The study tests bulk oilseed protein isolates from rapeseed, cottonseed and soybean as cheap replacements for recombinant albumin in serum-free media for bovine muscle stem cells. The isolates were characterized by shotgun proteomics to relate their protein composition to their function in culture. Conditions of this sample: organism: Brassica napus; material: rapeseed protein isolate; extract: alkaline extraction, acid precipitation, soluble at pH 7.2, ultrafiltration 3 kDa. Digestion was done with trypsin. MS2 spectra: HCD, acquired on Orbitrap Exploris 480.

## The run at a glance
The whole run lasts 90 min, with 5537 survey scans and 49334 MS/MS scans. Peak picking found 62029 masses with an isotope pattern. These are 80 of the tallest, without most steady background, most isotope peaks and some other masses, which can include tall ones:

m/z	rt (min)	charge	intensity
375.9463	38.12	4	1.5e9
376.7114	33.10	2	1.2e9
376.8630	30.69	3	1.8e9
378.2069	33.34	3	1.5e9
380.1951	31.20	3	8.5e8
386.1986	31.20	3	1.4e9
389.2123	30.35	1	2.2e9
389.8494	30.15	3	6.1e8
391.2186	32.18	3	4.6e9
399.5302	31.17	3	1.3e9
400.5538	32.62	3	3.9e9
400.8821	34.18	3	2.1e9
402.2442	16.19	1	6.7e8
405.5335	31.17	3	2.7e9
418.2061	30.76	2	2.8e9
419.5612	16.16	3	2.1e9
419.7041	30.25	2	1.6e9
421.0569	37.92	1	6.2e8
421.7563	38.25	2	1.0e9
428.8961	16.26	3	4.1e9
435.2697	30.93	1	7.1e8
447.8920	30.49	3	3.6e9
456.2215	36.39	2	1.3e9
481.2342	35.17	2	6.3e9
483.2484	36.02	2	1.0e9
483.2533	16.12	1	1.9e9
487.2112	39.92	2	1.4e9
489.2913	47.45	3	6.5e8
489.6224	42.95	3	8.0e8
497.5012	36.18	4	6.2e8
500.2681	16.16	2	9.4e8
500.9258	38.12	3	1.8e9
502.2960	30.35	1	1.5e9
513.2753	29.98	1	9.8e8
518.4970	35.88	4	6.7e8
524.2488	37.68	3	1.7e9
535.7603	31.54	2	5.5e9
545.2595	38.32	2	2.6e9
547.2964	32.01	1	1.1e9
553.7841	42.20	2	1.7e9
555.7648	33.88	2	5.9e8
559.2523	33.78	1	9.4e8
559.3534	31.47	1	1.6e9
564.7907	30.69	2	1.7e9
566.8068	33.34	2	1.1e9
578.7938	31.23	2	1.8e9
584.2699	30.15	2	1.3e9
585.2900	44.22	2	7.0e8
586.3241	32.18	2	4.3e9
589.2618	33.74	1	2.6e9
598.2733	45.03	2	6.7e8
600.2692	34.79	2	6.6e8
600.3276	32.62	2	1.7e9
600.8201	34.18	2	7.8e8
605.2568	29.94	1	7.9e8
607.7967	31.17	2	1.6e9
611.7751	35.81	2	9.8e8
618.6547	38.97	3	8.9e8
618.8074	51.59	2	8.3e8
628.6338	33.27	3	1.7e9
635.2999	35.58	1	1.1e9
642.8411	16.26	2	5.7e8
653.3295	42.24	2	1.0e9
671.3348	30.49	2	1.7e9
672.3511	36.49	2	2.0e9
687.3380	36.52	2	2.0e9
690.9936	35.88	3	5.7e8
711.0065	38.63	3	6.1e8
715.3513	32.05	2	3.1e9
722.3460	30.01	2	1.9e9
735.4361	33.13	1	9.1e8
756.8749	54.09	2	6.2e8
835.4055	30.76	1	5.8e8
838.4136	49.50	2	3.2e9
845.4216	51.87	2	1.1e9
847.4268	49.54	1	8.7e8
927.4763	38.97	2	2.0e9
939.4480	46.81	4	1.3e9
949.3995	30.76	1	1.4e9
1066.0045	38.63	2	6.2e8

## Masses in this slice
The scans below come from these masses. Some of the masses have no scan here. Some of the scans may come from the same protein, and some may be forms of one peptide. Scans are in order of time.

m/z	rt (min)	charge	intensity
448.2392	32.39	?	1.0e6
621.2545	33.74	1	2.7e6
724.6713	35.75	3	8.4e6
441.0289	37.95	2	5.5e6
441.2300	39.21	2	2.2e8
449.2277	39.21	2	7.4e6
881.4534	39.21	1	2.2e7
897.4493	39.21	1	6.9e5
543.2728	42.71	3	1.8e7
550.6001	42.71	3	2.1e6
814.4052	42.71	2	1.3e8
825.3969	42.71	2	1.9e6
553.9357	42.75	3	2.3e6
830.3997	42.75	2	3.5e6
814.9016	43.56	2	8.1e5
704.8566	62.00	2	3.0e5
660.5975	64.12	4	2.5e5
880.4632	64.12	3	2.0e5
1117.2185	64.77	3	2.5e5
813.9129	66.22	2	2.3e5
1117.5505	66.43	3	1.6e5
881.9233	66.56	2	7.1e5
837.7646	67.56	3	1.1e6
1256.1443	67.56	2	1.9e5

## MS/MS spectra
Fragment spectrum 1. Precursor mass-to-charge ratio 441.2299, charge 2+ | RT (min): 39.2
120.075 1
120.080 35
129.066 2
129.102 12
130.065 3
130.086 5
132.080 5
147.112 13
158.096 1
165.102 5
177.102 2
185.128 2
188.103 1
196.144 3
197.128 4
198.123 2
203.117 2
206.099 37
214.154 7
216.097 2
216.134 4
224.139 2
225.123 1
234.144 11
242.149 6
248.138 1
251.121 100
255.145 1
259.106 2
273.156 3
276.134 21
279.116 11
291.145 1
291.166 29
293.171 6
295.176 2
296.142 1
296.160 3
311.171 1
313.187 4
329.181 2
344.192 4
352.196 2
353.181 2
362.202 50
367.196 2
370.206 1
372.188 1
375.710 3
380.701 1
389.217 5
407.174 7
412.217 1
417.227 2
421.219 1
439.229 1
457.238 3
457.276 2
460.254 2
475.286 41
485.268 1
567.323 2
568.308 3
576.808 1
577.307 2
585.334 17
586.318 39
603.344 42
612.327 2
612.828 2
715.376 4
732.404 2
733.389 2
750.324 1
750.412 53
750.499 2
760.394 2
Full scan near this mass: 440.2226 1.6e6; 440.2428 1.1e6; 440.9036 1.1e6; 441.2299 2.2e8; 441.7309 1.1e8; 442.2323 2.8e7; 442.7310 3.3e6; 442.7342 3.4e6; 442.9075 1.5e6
Peak assignments:
imm F 120.080
int AG 129.066
y1-18 129.102
y1-17 130.086
y1 147.112
int IA 185.128
int QI-28 214.154
int AGS 216.097
y2-18 216.134
y2 234.144
int QI 242.149
int FQ-28 248.138
a2 251.121
y3-18 273.156
int FQ 276.134
b2 279.116
y3 291.166
y6-18^2+ 293.171
int QIA 313.187
int IAGS 329.181
y4-18 344.192
y4 362.202
y7-17^2+ 367.196
int QIAG 370.206
y7^2+ 375.710
int FQI 389.217
b3 407.174
y5-18 457.276
int FQIA 460.254
y5 475.286
y6-18 585.334
y6-17 586.318
y6 603.344
y7-18 732.404
y7-17 733.389
y7 750.412
Possible peptides:
1) MFQIAGSK (confidence 99%)
From: a variant or close relative of 11S globulin (BnaC08g43570D, A0A078FAN5)

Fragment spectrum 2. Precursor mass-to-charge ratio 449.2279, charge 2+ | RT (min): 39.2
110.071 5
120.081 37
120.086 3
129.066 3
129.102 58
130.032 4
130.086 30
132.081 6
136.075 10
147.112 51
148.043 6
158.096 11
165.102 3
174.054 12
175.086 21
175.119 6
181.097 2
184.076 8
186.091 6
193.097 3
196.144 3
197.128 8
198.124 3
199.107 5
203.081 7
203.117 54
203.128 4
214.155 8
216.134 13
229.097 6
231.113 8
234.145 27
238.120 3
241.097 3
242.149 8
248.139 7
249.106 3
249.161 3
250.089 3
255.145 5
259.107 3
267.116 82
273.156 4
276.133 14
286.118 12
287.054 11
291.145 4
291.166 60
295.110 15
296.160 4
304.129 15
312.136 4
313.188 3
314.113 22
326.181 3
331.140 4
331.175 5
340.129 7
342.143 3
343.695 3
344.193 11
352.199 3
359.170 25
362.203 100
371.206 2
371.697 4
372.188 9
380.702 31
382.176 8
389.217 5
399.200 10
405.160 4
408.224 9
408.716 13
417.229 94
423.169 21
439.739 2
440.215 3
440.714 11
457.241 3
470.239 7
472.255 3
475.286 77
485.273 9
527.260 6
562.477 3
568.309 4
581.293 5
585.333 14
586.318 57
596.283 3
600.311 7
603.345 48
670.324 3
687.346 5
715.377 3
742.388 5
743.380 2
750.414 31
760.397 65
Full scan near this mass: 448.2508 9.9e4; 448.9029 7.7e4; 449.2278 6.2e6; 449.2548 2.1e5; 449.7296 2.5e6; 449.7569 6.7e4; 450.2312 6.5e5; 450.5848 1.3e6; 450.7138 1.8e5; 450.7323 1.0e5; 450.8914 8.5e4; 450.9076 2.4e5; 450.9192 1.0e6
Compared with scan 1, the neutral mass is about 16.00 Da heavier. Shared peaks include that scan's y1, y2, y3, y4, y5, y6 and y7. Moved by the same mass: that scan's b2 to 295.110, b3 to 423.169.
Peak assignments:
imm F 120.081
int AG 129.066
y1-18 129.102
y1-17 130.086
y1 147.112
int QI-28 214.155
y2-18 216.134
b2-64 231.113
y2 234.145
int QI 242.149
int FQ-28 248.139
a2 267.116
y3-18 273.156
int FQ 276.133
y3 291.166
b2 295.110
int QIA 313.188
y4-18 344.193
b3-64 359.170
y4 362.203
int FQI 389.217
b3-18 405.160
prec-64^2+ 417.229
b3 423.169
prec-17^2+ 440.714
b4-64 472.255
y5 475.286
y6-18 585.333
y6-17 586.318
b6-64 600.311
y6 603.345
b7-64 687.346
y7 750.414
Possible peptides:
1) M[Oxidation]FQIAGSK (confidence 99%)
From: a variant or close relative of 11S globulin (BnaC08g43570D, A0A078FAN5)

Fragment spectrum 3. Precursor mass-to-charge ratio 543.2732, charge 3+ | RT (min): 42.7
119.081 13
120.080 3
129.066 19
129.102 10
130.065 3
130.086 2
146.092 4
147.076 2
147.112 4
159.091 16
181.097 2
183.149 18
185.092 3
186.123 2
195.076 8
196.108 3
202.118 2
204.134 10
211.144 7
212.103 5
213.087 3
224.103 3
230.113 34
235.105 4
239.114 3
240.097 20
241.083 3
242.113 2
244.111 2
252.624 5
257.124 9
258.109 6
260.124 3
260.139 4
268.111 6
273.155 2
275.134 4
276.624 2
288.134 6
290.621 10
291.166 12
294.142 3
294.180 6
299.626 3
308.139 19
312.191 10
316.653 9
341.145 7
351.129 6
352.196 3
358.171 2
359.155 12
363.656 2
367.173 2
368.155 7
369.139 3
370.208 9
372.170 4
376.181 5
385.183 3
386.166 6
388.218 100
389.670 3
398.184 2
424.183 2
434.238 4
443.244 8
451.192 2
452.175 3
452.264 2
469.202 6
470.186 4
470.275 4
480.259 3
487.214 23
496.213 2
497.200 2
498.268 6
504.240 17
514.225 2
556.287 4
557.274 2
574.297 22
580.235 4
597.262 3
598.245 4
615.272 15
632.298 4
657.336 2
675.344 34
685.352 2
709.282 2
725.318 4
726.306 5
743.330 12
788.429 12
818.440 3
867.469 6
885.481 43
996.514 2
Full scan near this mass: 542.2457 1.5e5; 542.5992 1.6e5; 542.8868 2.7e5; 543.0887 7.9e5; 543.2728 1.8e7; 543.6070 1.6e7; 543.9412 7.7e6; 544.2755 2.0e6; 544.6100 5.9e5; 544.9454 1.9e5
Peak assignments:
y1-18 129.102
y1-17 130.086
y1 147.112
imm W 159.091
int PL-28 183.149
int PS 185.092
y2-18 186.123
a2 202.118
y2 204.134
int PL 211.144
b2-18 212.103
b2-17 213.087
int PSG-18 224.103
b2 230.113
int QE-18 240.097
int PSG 242.113
int QQ 257.124
int QE 258.109
int TW-28 260.139
y3-18 273.155
int TW 288.134
y3 291.166
int PLT-18 294.180
int PLT 312.191
b3-18 341.145
b3 359.155
int QEQ-18 368.155
y4-18 370.208
int QQQ 385.183
int QEQ 386.166
y4 388.218
y8-18^2+ 434.238
y8^2+ 443.244
b4-18 469.202
b4-17 470.186
b4 487.214
y9-18^2+ 498.268
int QEQQ 514.225
y5-18 556.287
y5-17 557.274
y5 574.297
b5-18 597.262
b5-17 598.245
b5 615.272
y6-18 657.336
y6 675.344
b6-18 725.318
b6-17 726.306
b6 743.330
y7 788.429
y8-18 867.469
y8 885.481
y9-17 996.514
Possible peptides:
1) TQEQQQPLTWPSGK (confidence 99%)
From: a variant or close relative of 11S globulin (BnaC08g43570D, A0A078FAN5)

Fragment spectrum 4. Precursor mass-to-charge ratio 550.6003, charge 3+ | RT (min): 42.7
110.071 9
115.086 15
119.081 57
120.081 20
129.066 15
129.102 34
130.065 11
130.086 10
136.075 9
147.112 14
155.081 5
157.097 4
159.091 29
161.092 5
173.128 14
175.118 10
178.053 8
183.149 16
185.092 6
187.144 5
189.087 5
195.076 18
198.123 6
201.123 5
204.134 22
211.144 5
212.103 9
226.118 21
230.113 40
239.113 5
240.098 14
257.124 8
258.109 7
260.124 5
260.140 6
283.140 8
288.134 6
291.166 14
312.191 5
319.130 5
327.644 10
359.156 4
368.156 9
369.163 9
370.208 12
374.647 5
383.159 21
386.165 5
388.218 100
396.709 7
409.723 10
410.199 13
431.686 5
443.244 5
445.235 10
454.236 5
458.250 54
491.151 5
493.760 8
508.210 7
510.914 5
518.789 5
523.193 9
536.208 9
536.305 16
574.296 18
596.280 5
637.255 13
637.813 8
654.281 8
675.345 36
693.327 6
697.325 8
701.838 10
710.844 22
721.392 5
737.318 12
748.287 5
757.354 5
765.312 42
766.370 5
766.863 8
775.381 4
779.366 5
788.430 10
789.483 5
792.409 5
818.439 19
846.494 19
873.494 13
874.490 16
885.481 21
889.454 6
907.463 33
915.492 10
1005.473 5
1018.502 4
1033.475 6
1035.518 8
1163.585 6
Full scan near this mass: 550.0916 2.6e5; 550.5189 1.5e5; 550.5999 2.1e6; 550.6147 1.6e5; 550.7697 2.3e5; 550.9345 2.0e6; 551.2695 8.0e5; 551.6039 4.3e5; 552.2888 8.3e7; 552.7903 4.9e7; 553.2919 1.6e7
Peak assignments: nothing assigned
Possible peptides: no reliable match

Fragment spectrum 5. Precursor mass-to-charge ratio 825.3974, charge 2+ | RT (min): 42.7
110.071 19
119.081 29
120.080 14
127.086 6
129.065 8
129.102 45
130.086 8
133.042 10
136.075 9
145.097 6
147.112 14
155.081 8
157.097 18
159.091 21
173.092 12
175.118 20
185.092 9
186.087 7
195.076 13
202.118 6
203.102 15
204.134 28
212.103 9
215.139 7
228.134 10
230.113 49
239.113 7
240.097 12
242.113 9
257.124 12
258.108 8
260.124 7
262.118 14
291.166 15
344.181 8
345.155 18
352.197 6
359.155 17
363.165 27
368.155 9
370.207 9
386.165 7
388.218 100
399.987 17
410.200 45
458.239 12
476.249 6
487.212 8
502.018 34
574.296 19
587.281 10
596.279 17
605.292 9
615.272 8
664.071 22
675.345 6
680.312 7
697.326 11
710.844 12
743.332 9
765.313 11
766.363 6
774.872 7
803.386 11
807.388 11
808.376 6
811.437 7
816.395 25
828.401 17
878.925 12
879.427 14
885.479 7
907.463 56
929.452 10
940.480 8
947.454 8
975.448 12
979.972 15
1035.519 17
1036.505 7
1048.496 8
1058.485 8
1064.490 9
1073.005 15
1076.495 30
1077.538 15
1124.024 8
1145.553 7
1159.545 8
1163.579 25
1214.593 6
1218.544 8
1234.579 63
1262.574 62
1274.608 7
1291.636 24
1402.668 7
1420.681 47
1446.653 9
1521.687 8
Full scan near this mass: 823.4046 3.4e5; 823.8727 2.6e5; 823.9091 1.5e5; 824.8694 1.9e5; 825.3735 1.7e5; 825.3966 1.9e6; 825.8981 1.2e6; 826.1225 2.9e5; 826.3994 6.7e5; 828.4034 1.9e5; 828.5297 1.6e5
Peak assignments: nothing assigned
Possible peptides: no reliable match

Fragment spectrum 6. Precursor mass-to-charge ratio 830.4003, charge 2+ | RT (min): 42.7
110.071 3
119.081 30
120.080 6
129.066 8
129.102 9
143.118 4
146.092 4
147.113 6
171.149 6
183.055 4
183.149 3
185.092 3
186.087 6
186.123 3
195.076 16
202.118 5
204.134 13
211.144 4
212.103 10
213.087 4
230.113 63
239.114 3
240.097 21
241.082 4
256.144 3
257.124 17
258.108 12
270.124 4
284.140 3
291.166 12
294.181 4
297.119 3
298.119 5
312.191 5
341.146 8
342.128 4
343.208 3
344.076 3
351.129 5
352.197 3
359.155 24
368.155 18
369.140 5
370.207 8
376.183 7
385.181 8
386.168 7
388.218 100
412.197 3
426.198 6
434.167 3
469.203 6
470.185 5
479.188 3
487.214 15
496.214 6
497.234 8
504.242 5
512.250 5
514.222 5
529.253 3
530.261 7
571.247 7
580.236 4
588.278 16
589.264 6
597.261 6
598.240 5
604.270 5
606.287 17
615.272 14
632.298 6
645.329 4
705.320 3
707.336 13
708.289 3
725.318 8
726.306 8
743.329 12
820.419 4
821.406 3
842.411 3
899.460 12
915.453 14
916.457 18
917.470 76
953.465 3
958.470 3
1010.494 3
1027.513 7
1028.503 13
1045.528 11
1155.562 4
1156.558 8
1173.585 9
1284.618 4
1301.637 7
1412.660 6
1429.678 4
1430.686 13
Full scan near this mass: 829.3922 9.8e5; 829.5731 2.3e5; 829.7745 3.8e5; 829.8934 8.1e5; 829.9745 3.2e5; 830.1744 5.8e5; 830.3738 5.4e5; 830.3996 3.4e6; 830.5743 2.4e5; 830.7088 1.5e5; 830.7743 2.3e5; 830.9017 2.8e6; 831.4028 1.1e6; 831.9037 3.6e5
Relative to scan 3, this peptide measures about 31.99 Da heavier. Shared peaks include that scan's b3, b4, b5, b6, y1, y2, y3 and y4. Shifted by that mass: scan 3's y5 to 606.287, y6 to 707.336, y7 to 820.419, y8 to 917.470.
Peak assignments:
y1-18 129.102
y1 147.113
int PL-28 183.149
int PS 185.092
y2-18 186.123
a2 202.118
y2 204.134
int PL 211.144
b2-18 212.103
b2-17 213.087
b2 230.113
int QE-18 240.097
int QQ 257.124
int QE 258.108
y3 291.166
int PLT-18 294.181
int PLT 312.191
b3-18 341.146
b3-17 342.128
b3 359.155
int QEQ-18 368.155
y4-18 370.207
int QQQ 385.181
int QEQ 386.168
y4 388.218
b4-18 469.203
b4-17 470.185
b4 487.214
int QEQQ 514.222
int PLTW[Dioxidation] 530.261
y5-18 588.278
y5-17 589.264
b5-18 597.261
b5-17 598.240
y5 606.287
b5 615.272
y6 707.336
b6-18 725.318
b6-17 726.306
b6 743.329
y7 820.419
y8-18 899.460
y8 917.470
b8 953.465
y9-18 1027.513
y9-17 1028.503
y9 1045.528
y10-17 1156.558
y10 1173.585
y11-17 1284.618
y11 1301.637
y12 1430.686
Possible peptides:
1) TQEQQQPLTW[Dioxidation]PSGK (confidence 90%)
From: a variant or close relative of 11S globulin (BnaC08g43570D, A0A078FAN5)

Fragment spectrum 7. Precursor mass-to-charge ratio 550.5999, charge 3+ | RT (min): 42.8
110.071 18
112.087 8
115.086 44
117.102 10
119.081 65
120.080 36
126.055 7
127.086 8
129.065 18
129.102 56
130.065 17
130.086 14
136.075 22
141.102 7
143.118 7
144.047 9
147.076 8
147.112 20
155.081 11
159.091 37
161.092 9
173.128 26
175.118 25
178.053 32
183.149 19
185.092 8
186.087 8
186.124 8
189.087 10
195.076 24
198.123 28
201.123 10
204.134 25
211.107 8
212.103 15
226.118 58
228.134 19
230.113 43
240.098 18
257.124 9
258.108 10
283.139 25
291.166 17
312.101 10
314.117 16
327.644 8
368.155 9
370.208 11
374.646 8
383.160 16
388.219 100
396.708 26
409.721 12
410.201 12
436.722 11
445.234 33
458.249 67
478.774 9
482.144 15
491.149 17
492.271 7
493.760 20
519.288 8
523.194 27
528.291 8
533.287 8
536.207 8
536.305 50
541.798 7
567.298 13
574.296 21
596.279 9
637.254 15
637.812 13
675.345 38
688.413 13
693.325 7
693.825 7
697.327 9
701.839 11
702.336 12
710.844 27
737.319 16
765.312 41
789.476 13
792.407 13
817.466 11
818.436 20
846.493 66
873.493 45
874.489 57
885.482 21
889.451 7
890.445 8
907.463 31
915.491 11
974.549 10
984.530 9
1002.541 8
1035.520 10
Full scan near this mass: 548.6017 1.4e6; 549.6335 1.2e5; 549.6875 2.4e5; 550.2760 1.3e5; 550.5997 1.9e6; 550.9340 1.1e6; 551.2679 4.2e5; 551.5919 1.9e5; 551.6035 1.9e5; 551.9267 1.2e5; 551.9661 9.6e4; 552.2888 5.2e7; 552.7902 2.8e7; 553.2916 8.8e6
Against scan 3, the neutral mass is about 21.98 Da heavier. Recurring here: that scan's b2, y1, y2, y3, y4, y5, y6 and y8. Moved by the same mass: scan 3's b5 to 637.254, b6 to 765.312.
Peak assignments:
y1-18 129.102
y1-17 130.086
y1 147.112
imm W 159.091
y2-18 186.124
y2 204.134
b2-18 212.103
b2 230.113
y3 291.166
y4-18 370.208
y4 388.219
int QE[Cation:Na]QQ 536.207
y5 574.296
b5 637.254
y6 675.345
y12-18^2+ 701.839
y12-17^2+ 702.336
y12^2+ 710.844
a6 737.319
b6 765.312
y8 885.482
Possible peptides:
1) TQEQQQPLTWPSGK with a sodium ion in place of a proton (+21.982 Da) (unlocalised) (confidence 90%)
From: a variant or close relative of 11S globulin (BnaC08g43570D, A0A078FAN5)

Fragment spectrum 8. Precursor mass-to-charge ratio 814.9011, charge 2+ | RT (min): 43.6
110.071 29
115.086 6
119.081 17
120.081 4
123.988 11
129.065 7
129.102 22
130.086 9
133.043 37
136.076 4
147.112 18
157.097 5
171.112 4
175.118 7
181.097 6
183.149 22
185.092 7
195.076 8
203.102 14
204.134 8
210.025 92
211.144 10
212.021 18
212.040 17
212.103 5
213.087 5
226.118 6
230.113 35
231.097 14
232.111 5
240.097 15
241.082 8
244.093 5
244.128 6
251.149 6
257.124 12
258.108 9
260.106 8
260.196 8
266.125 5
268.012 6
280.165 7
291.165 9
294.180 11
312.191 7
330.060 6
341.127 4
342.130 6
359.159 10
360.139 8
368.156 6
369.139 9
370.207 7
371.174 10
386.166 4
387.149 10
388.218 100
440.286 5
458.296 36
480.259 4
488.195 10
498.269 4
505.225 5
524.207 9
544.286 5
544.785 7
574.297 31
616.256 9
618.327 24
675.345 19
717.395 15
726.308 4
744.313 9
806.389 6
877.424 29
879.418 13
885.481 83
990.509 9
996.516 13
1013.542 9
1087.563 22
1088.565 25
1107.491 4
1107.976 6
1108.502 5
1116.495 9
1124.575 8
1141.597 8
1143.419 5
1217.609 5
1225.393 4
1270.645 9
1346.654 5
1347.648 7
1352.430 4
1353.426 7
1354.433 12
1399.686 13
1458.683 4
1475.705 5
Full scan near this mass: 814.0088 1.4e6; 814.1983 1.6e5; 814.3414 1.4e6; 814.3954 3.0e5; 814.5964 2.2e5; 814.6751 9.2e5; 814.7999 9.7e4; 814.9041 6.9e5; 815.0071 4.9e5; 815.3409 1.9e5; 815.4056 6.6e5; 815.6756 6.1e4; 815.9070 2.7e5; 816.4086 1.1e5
Against scan 3, this peptide measures about 0.99 Da heavier. Shared peaks include that scan's b3, y1, y2, y3, y4, y5, y6 and y8. Moved by the same mass: that scan's b4 to 488.195, b5 to 616.256, b6 to 744.313.
Peak assignments:
y1-18 129.102
y1-17 130.086
y1 147.112
y2 204.134
b2-18 212.103
b2-17 213.087
b2 230.113
y3 291.165
int PLT-18 294.180
int PLT 312.191
b3-17 342.130
b3 359.159
int QEQ[Deamidated]-18 369.139
y4-18 370.207
int Q[Deamidated]QQ 386.166
int QEQ[Deamidated] 387.149
y4 388.218
b4 488.195
y9-18^2+ 498.269
y5 574.297
b5 616.256
y6 675.345
b6-18 726.308
b6 744.313
prec-17^2+ 806.389
y8 885.481
y9-17 996.516
y9 1013.542
y10-17 1124.575
y10 1141.597
y11 1270.645
y12 1399.686
Possible peptides:
1) TQEQ[Deamidated]QQPLTWPSGK (confidence 98%)
From: a variant or close relative of 11S globulin (BnaC08g43570D, A0A078FAN5)

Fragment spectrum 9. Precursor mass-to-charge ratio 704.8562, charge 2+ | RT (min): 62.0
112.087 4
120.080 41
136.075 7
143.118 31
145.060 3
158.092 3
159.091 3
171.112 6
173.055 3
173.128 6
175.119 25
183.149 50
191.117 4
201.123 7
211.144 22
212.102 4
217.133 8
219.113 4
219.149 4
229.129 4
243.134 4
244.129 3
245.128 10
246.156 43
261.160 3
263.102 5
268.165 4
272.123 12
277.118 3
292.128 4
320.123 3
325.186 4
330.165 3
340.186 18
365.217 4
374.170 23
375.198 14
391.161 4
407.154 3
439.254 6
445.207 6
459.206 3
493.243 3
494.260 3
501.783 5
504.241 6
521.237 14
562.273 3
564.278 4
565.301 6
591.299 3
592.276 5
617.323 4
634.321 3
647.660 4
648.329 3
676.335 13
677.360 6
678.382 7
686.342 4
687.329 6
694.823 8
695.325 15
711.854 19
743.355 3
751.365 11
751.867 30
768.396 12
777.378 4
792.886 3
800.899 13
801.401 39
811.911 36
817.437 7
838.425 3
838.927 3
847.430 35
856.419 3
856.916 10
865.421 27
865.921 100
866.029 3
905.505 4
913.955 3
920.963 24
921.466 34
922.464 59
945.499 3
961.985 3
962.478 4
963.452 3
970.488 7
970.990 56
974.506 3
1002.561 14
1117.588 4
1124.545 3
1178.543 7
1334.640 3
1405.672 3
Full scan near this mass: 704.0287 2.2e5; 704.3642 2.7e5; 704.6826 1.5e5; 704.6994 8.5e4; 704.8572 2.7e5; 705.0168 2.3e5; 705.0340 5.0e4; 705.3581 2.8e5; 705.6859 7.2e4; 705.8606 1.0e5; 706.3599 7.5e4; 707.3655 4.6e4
Peak assignments:
imm F 120.080
b2 145.060
b3 292.128
y3 365.217
b4 407.154
y4 494.260
y9^2+ 501.783
y5 565.301
y6 678.382
y8 905.505
y9 1002.561
y10 1117.588
Possible peptides:
1) SGFDPNIIAEAFK (confidence 80%)
2) something else (confidence 20%)
From: a variant or close relative of 11S globulin (BnaC08g43570D, A0A078FAN5), if the peptide is right

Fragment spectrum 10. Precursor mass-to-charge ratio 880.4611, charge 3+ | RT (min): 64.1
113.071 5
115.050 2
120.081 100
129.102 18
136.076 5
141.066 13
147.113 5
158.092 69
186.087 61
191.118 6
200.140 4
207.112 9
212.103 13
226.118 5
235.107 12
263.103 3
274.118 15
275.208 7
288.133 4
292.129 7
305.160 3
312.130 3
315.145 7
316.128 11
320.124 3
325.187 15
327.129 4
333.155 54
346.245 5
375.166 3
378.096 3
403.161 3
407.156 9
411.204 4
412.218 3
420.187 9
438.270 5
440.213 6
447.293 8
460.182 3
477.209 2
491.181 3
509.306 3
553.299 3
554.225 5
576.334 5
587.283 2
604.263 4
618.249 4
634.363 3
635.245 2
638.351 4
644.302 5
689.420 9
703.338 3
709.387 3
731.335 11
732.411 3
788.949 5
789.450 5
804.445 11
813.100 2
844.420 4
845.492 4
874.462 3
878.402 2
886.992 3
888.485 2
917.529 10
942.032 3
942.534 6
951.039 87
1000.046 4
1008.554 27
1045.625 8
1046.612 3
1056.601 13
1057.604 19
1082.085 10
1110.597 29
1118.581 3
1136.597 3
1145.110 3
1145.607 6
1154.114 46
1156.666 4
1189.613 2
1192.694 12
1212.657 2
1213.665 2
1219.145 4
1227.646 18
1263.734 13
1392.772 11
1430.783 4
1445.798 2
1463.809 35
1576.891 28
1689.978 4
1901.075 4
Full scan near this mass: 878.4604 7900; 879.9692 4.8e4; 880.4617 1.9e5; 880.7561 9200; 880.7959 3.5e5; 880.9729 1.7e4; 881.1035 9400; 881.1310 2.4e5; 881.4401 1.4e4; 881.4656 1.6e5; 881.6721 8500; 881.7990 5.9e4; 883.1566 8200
Peak assignments:
imm F 120.081
y1-18 129.102
y1 147.113
a2 158.092
b2 186.087
int AK 200.140
int FS-28 207.112
int PN 212.103
int FS 235.107
int FD 263.103
int FSG-18 274.118
y2 275.208
int FSG 292.129
a3 305.160
b3-18 315.145
b3-17 316.128
int GFD 320.124
int PNI 325.187
int DPN 327.129
b3 333.155
y3 346.245
b4-17 403.161
int SGFD 407.156
b4 420.187
int PNII 438.270
int DPNI 440.213
y4 447.293
b5-17 460.182
b5 477.209
int PNIIA 509.306
y5 576.334
int PNIIAE 638.351
y6 689.420
y13^2+ 732.411
y14^2+ 788.949
y14^2+ iso1 789.450
y7 804.445
y15^2+ 845.492
prec-18^3+ 874.462
y8 917.529
y17-18^2+ 942.032
y17-17^2+ 942.534
y17^2+ 951.039
y18-17^2+ 1000.046
y18^2+ 1008.554
y9 1045.625
y19^2+ 1082.085
y20^2+ 1110.597
y21-18^2+ 1145.110
y21-17^2+ 1145.607
y21^2+ 1154.114
y10 1192.694
y22-17^2+ 1219.145
y22^2+ 1227.646
y11 1263.734
y12 1392.772
y13-18 1445.798
y13 1463.809
y14 1576.891
y15 1689.978
y17 1901.075
Possible peptides:
1) NAFSGFDPNIIAEAFKIDIETAKK (confidence 99%)
From: a variant or close relative of 11S globulin (BnaC08g43570D, A0A078FAN5)

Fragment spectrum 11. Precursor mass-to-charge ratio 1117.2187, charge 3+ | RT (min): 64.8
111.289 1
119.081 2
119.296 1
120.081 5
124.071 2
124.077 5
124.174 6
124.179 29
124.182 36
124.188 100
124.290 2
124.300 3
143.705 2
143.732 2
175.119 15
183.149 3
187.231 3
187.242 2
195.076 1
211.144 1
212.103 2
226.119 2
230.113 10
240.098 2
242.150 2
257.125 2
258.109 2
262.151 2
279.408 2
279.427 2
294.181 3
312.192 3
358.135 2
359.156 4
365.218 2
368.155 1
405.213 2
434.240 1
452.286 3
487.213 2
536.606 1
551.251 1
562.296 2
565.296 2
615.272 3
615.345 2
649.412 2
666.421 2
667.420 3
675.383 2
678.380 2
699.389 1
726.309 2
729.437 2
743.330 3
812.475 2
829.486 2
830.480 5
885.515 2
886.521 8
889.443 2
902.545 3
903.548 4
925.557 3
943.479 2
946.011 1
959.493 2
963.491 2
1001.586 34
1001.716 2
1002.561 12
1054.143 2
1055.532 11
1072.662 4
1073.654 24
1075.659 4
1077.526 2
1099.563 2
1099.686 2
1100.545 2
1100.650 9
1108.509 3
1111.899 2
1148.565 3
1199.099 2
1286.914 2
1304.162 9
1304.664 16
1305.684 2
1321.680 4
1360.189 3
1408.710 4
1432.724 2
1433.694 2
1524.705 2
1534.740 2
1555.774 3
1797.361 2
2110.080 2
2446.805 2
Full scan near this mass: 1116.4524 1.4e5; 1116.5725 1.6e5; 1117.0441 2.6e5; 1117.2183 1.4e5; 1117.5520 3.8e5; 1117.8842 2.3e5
Against scan 3, the neutral mass is about 1721.84 Da heavier. The peaks in common include scan 3's b2, b3, b4, b5 and b6. Shifted by that mass, divided by the ion's charge: scan 3's y8^2+ to 1304.162 (y24^2+ here).
Peak assignments:
imm F 120.081
b2-18 212.103
b2 230.113
y2 294.181
int PLT 312.192
b3 359.156
y3 365.218
b4 487.213
y5 565.296
b5 615.272
y6 678.380
b6-17 726.309
b6 743.330
y18^2+ 963.491
y9 1002.561
y20^2+ 1055.532
y21^2+ 1148.565
y22^2+ 1199.099
y24^2+ 1304.162
y24^2+ iso1 1304.664
y12 1321.680
y13 1408.710
y14 1555.774
Possible peptides:
1) TQEQQQPLTWPSGKNAFSGFDPNIIAEAFK (confidence 99%)
From: a variant or close relative of 11S globulin (BnaC08g43570D, A0A078FAN5)

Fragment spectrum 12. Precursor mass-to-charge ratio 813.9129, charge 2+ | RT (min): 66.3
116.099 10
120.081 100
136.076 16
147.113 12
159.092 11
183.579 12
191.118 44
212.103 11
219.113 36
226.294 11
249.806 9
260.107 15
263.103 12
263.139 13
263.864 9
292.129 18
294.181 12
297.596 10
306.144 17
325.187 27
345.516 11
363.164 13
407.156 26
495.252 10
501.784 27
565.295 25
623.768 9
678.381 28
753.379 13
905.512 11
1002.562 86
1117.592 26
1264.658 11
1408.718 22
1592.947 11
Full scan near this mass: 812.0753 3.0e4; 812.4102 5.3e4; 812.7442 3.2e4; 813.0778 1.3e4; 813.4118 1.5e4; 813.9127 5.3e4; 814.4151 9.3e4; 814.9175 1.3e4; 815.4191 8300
Compared with scan 11, the neutral mass is about 1722.82 Da lighter. The peaks in common include scan 11's y2, y5, y6, y9 and y13.
Peak assignments:
imm F 120.081
y1 147.113
a2 191.118
int PN 212.103
b2 219.113
int FD 263.103
int FSG 292.129
y2 294.181
b3 306.144
int PNI 325.187
b4 363.164
int SGFD 407.156
y9^2+ 501.784
y5 565.295
y6 678.381
y8 905.512
y9 1002.562
y10 1117.592
y11 1264.658
y13 1408.718
Possible peptides:
1) AFSGFDPNIIAEAFK (confidence 99%)
From: a variant or close relative of 11S globulin (BnaC08g43570D, A0A078FAN5)

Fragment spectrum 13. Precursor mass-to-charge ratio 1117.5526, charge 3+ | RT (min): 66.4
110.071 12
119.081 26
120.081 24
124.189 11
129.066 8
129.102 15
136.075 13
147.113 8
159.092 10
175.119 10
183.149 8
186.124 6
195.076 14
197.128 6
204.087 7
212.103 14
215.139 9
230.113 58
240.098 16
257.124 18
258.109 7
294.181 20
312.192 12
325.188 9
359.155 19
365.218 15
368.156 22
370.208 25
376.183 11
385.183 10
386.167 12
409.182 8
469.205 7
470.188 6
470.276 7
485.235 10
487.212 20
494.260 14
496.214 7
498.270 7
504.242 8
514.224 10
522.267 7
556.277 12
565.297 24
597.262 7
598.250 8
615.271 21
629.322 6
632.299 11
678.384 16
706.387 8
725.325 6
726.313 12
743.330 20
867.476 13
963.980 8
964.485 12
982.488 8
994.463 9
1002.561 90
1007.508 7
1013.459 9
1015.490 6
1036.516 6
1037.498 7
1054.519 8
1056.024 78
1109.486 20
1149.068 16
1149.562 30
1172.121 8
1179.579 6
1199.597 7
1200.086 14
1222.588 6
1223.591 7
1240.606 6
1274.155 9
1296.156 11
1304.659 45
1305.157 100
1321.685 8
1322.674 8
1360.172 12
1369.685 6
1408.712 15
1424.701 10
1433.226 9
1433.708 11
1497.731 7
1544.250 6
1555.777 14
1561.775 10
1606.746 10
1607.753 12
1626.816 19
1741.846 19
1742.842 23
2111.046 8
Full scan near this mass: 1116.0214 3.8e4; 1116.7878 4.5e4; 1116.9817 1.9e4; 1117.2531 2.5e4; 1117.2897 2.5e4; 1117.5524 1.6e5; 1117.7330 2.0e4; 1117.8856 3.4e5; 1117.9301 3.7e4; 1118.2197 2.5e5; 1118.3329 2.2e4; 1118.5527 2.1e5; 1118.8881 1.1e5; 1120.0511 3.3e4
Relative to scan 11, the neutral mass is about 1.00 Da heavier. Shared peaks include scan 11's y2, y3, y5, y6, y9, y12, y13 and y14. Moved by the same mass, divided by the ion's charge: that scan's y18^2+ to 963.980, y20^2+ to 1056.024, y21^2+ to 1149.068, y22^2+ to 1199.597, y24^2+ to 1304.659.
Peak assignments:
imm F 120.081
y1-18 129.102
y1 147.113
imm W 159.092
int GK 186.124
int LT-18 197.128
b2-18 212.103
int LT 215.139
b2 230.113
int QE-18 240.098
int QQ 257.124
int QE 258.109
y2 294.181
int PLT 312.192
int PNI 325.188
b3 359.155
y3 365.218
int QEQ-18 368.156
int PSGK 370.208
int QQQ 385.183
int QEQ 386.167
b4-18 469.205
b4-17 470.188
int PSGKN[Deamidated] 485.235
b4 487.212
y4 494.260
int PLTW 498.270
int QEQQ 514.224
y5 565.297
b5-18 597.262
b5-17 598.250
b5 615.271
y6 678.384
b6-18 725.325
b6-17 726.313
b6 743.330
y18^2+ 963.980
y18^2+ iso1 964.485
y9 1002.561
y19^2+ 1007.508
b18^2+ 1015.490
b9-18 1036.516
b9-17 1037.498
b9 1054.519
y20^2+ 1056.024
y21^2+ 1149.068
y21^2+ iso1 1149.562
y22^2+ 1199.597
b10-18 1222.588
b10-18 iso1 1223.591
b10 1240.606
y24-17^2+ 1296.156
y24^2+ 1304.659
y24^2+ iso1 1305.157
y12 1321.685
y25-17^2+ 1360.172
y13 1408.712
b12 1424.701
y14 1555.777
y15 1626.816
y16 1741.846
y16 iso1 1742.842
y20 2111.046
Possible peptides:
1) TQEQQQPLTWPSGKN[Deamidated]AFSGFDPNIIAEAFK (confidence 98%)
From: a variant or close relative of 11S globulin (BnaC08g43570D, A0A078FAN5)

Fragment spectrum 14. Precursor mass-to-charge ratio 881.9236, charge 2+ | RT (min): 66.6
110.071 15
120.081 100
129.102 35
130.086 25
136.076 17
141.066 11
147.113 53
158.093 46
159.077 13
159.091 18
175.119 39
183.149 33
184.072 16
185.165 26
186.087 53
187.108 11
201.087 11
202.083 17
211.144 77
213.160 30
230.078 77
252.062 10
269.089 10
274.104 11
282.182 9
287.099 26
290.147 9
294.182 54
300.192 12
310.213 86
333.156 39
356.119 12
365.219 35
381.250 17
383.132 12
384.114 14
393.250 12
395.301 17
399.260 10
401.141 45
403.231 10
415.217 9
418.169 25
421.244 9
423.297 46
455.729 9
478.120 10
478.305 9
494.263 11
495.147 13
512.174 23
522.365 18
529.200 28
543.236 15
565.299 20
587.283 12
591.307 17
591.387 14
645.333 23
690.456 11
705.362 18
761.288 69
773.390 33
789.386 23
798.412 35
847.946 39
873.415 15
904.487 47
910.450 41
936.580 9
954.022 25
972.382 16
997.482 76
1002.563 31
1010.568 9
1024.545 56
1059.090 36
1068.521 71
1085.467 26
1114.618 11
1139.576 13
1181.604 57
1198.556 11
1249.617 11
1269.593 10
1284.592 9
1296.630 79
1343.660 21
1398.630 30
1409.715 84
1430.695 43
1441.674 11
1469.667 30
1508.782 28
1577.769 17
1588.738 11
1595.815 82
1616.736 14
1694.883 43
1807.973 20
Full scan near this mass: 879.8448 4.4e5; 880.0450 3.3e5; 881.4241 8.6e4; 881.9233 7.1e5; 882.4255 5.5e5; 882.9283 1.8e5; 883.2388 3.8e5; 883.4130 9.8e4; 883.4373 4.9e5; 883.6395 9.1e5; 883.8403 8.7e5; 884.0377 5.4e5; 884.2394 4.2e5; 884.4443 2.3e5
Against scan 12, this peptide measures about 136.02 Da heavier. Recurring here: that scan's y1, y2, y5 and y9.
Peak assignments:
imm F 120.081
y1-18 129.102
y1-17 130.086
y1 147.113
a2 158.093
b2 186.087
y2 294.182
b3 333.156
y3 365.219
y4 494.263
y5 565.299
b7 761.288
y14^2+ 789.386
prec-17^2+ 873.415
b9 972.382
y9 1002.563
b10 1085.467
y10 1139.576
b11 1198.556
b12 1269.593
y12 1343.660
b13 1398.630
y13 1430.695
a14 1441.674
b14 1469.667
y14 1577.769
a15 1588.738
b15 1616.736
Possible peptides:
1) NAFSGFDPNIIAEAFK plus a sodium ion in place of a proton (+21.982 Da), site not determined (confidence 90%)
From: a variant or close relative of 11S globulin (BnaC08g43570D, A0A078FAN5)

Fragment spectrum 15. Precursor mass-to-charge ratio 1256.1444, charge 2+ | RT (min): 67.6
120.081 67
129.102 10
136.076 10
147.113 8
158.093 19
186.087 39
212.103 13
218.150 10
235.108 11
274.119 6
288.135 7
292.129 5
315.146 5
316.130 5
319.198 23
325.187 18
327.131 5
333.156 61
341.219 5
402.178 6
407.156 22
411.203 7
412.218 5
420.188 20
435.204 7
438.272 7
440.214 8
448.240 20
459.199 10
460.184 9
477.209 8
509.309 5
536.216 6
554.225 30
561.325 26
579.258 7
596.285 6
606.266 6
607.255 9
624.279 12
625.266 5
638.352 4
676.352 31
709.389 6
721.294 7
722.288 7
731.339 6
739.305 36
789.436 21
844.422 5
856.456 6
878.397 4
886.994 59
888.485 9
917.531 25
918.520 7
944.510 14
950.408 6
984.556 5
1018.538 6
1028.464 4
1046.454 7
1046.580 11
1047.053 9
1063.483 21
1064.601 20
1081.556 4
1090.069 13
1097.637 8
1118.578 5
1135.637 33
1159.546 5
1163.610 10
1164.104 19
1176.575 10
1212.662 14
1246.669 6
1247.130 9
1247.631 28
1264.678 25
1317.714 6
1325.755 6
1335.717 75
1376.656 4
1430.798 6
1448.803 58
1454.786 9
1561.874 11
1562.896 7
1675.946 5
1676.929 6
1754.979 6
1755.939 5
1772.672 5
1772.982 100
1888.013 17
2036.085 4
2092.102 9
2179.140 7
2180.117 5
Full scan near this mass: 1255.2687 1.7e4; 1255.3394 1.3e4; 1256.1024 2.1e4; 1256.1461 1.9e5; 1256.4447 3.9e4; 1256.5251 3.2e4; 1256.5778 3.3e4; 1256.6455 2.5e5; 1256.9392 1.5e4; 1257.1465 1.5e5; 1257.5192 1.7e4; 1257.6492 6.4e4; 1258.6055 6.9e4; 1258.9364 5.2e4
Relative to scan 10, this peptide measures about 128.09 Da lighter. The peaks in common include that scan's b2, b3, b4, b5 and y1. Moved by the same mass: that scan's y4 to 319.198 (y3 here), y5 to 448.240 (y4 here), y6 to 561.325 (y5 here), y7 to 676.352 (y6 here), y8 to 789.436 (y7 here).
Peak assignments:
imm F 120.081
y1-18 129.102
y1 147.113
a2 158.093
b2 186.087
int PN 212.103
y2 218.150
int FS 235.108
int FSG-18 274.119
int FSG 292.129
b3-18 315.146
b3-17 316.130
y3 319.198
int PNI 325.187
int DPN 327.131
b3 333.156
int NII 341.219
b4-18 402.178
int SGFD 407.156
b4 420.188
int PNII 438.272
int DPNI 440.214
y4 448.240
b5-18 459.199
b5-17 460.184
b5 477.209
int PNIIA 509.309
y5 561.325
a6 596.285
b6-18 606.266
b6-17 607.255
b6 624.279
int PNIIAE 638.352
y6 676.352
b7-18 721.294
b7 739.305
y7 789.436
y16^2+ 886.994
y8 917.531
y17^2+ 944.510
b9 950.408
b10-17 1046.454
y9-18 1046.580
b10 1063.483
y9 1064.601
y20-17^2+ 1081.556
y20^2+ 1090.069
y10 1135.637
b11-17 1159.546
y21^2+ 1163.610
y21^2+ iso1 1164.104
b11 1176.575
y11-18 1246.669
prec-18^2+ 1247.130
prec-17^2+ 1247.631
y11 1264.678
y12-18 1317.714
y12 1335.717
b13 1376.656
y13-18 1430.798
y13 1448.803
y14 1561.874
y16-18 1754.979
y16-17 1755.939
y16 1772.982
y17 1888.013
y19 2092.102
y20 2179.140
Possible peptides:
1) NAFSGFDPNIIAEAFKIDIETAK (confidence 99%)
From: a variant or close relative of 11S globulin (BnaC08g43570D, A0A078FAN5)

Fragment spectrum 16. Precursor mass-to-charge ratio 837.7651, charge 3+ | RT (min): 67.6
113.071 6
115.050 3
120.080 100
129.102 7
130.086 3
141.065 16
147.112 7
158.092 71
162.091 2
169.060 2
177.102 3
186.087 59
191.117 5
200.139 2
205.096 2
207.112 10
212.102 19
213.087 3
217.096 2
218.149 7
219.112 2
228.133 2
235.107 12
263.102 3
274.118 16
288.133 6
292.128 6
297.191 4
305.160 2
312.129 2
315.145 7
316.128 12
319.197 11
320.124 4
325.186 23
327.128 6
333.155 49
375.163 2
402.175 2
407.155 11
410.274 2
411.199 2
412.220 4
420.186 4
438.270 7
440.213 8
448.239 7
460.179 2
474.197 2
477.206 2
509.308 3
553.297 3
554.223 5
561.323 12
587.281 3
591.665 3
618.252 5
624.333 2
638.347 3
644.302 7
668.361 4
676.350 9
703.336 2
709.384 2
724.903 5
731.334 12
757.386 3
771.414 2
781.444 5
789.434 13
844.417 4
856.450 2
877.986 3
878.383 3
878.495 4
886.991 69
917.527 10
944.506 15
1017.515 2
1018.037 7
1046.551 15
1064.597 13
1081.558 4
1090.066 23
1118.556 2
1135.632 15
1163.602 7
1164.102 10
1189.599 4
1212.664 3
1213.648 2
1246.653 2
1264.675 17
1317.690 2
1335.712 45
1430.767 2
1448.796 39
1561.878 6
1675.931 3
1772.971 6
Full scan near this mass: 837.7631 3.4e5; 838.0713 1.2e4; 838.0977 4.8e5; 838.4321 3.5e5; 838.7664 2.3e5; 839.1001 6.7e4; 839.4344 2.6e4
Same neutral mass as scan 15, in a different charge state and at about the same time. Recurring here: scan 15's y12, y13, y14, y16, y16^2+, y17^2+, y20^2+ and y21^2+.
Peak assignments:
imm F 120.080
y1-18 129.102
y1-17 130.086
y1 147.112
a2 158.092
b2-17 169.060
int GF-28 177.102
b2 186.087
int AF-28 191.117
y2-18 200.139
int GF 205.096
int FS-28 207.112
int PN 212.102
int DP 213.087
int FS-18 217.096
y2 218.149
int AF 219.112
int NI 228.133
int FS 235.107
int FD 263.102
int FSG-18 274.118
int FSG 292.128
a3 305.160
b3-18 315.145
b3-17 316.128
y3 319.197
int GFD 320.124
int PNI 325.186
int DPN 327.128
b3 333.155
b4-18 402.175
int SGFD 407.155
b4 420.186
int PNII 438.270
int DPNI 440.213
y4 448.239
b5-17 460.179
int FDPN 474.197
b5 477.206
int PNIIA 509.308
y5 561.323
y11-17^2+ 624.333
int PNIIAE 638.347
y12^2+ 668.361
y6 676.350
y13^2+ 724.903
y14^2+ 781.444
y7 789.434
y16-18^2+ 877.986
y16-18^2+ iso1 878.495
y16^2+ 886.991
y8 917.527
y17^2+ 944.506
y18^2+ 1018.037
y19^2+ 1046.551
y9 1064.597
y20-17^2+ 1081.558
y20^2+ 1090.066
y10 1135.632
y21^2+ 1163.602
y21^2+ iso1 1164.102
y11 1264.675
y12 1335.712
y13 1448.796
y14 1561.878
y15 1675.931
y16 1772.971
Possible peptides:
1) NAFSGFDPNIIAEAFKIDIETAK (confidence 99%)
From: a variant or close relative of 11S globulin (BnaC08g43570D, A0A078FAN5)

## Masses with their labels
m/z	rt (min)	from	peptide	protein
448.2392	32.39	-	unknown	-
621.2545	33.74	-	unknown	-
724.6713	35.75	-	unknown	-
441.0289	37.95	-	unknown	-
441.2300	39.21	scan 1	MFQIAGSK	a variant or close relative of 11S globulin (A0A078FAN5)
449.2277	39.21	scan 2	M[Oxidation]FQIAGSK	a variant or close relative of 11S globulin (A0A078FAN5)
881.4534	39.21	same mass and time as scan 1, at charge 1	MFQIAGSK	a variant or close relative of 11S globulin (A0A078FAN5)
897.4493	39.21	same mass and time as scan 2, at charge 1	M[Oxidation]FQIAGSK	a variant or close relative of 11S globulin (A0A078FAN5)
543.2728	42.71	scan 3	TQEQQQPLTWPSGK	a variant or close relative of 11S globulin (A0A078FAN5)
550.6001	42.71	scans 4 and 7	TQEQQQPLTWPSGK, carrying a sodium ion in place of a proton (+21.982 Da) at an undetermined site	a variant or close relative of 11S globulin (A0A078FAN5)
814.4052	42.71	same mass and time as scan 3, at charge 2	TQEQQQPLTWPSGK	a variant or close relative of 11S globulin (A0A078FAN5)
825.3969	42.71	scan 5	unknown	-
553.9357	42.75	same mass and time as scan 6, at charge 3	TQEQQQPLTW[Dioxidation]PSGK	a variant or close relative of 11S globulin (A0A078FAN5)
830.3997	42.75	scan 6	TQEQQQPLTW[Dioxidation]PSGK	a variant or close relative of 11S globulin (A0A078FAN5)
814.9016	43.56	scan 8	TQEQ[Deamidated]QQPLTWPSGK	a variant or close relative of 11S globulin (A0A078FAN5)
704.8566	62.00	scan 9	SGFDPNIIAEAFK (uncertain)	a variant or close relative of 11S globulin (A0A078FAN5), if the peptide is right
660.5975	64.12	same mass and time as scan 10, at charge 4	NAFSGFDPNIIAEAFKIDIETAKK	a variant or close relative of 11S globulin (A0A078FAN5)
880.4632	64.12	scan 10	NAFSGFDPNIIAEAFKIDIETAKK	a variant or close relative of 11S globulin (A0A078FAN5)
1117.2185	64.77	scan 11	TQEQQQPLTWPSGKNAFSGFDPNIIAEAFK	a variant or close relative of 11S globulin (A0A078FAN5)
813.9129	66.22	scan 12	AFSGFDPNIIAEAFK	a variant or close relative of 11S globulin (A0A078FAN5)
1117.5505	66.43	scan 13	TQEQQQPLTWPSGKN[Deamidated]AFSGFDPNIIAEAFK	a variant or close relative of 11S globulin (A0A078FAN5)
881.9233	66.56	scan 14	NAFSGFDPNIIAEAFK, carrying a sodium ion in place of a proton (+21.982 Da) at an undetermined site	a variant or close relative of 11S globulin (A0A078FAN5)
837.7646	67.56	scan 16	NAFSGFDPNIIAEAFKIDIETAK	a variant or close relative of 11S globulin (A0A078FAN5)
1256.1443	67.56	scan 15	NAFSGFDPNIIAEAFKIDIETAK	a variant or close relative of 11S globulin (A0A078FAN5)

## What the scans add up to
- Scans 1, 2, 3, 6, 7, 8, 10, 11, 12, 13, 14, 15 and 16: 7 peptides of 11S globulin (BnaC08g43570D, A0A078FAN5) or of its close relatives. Scan 9 may belong here too.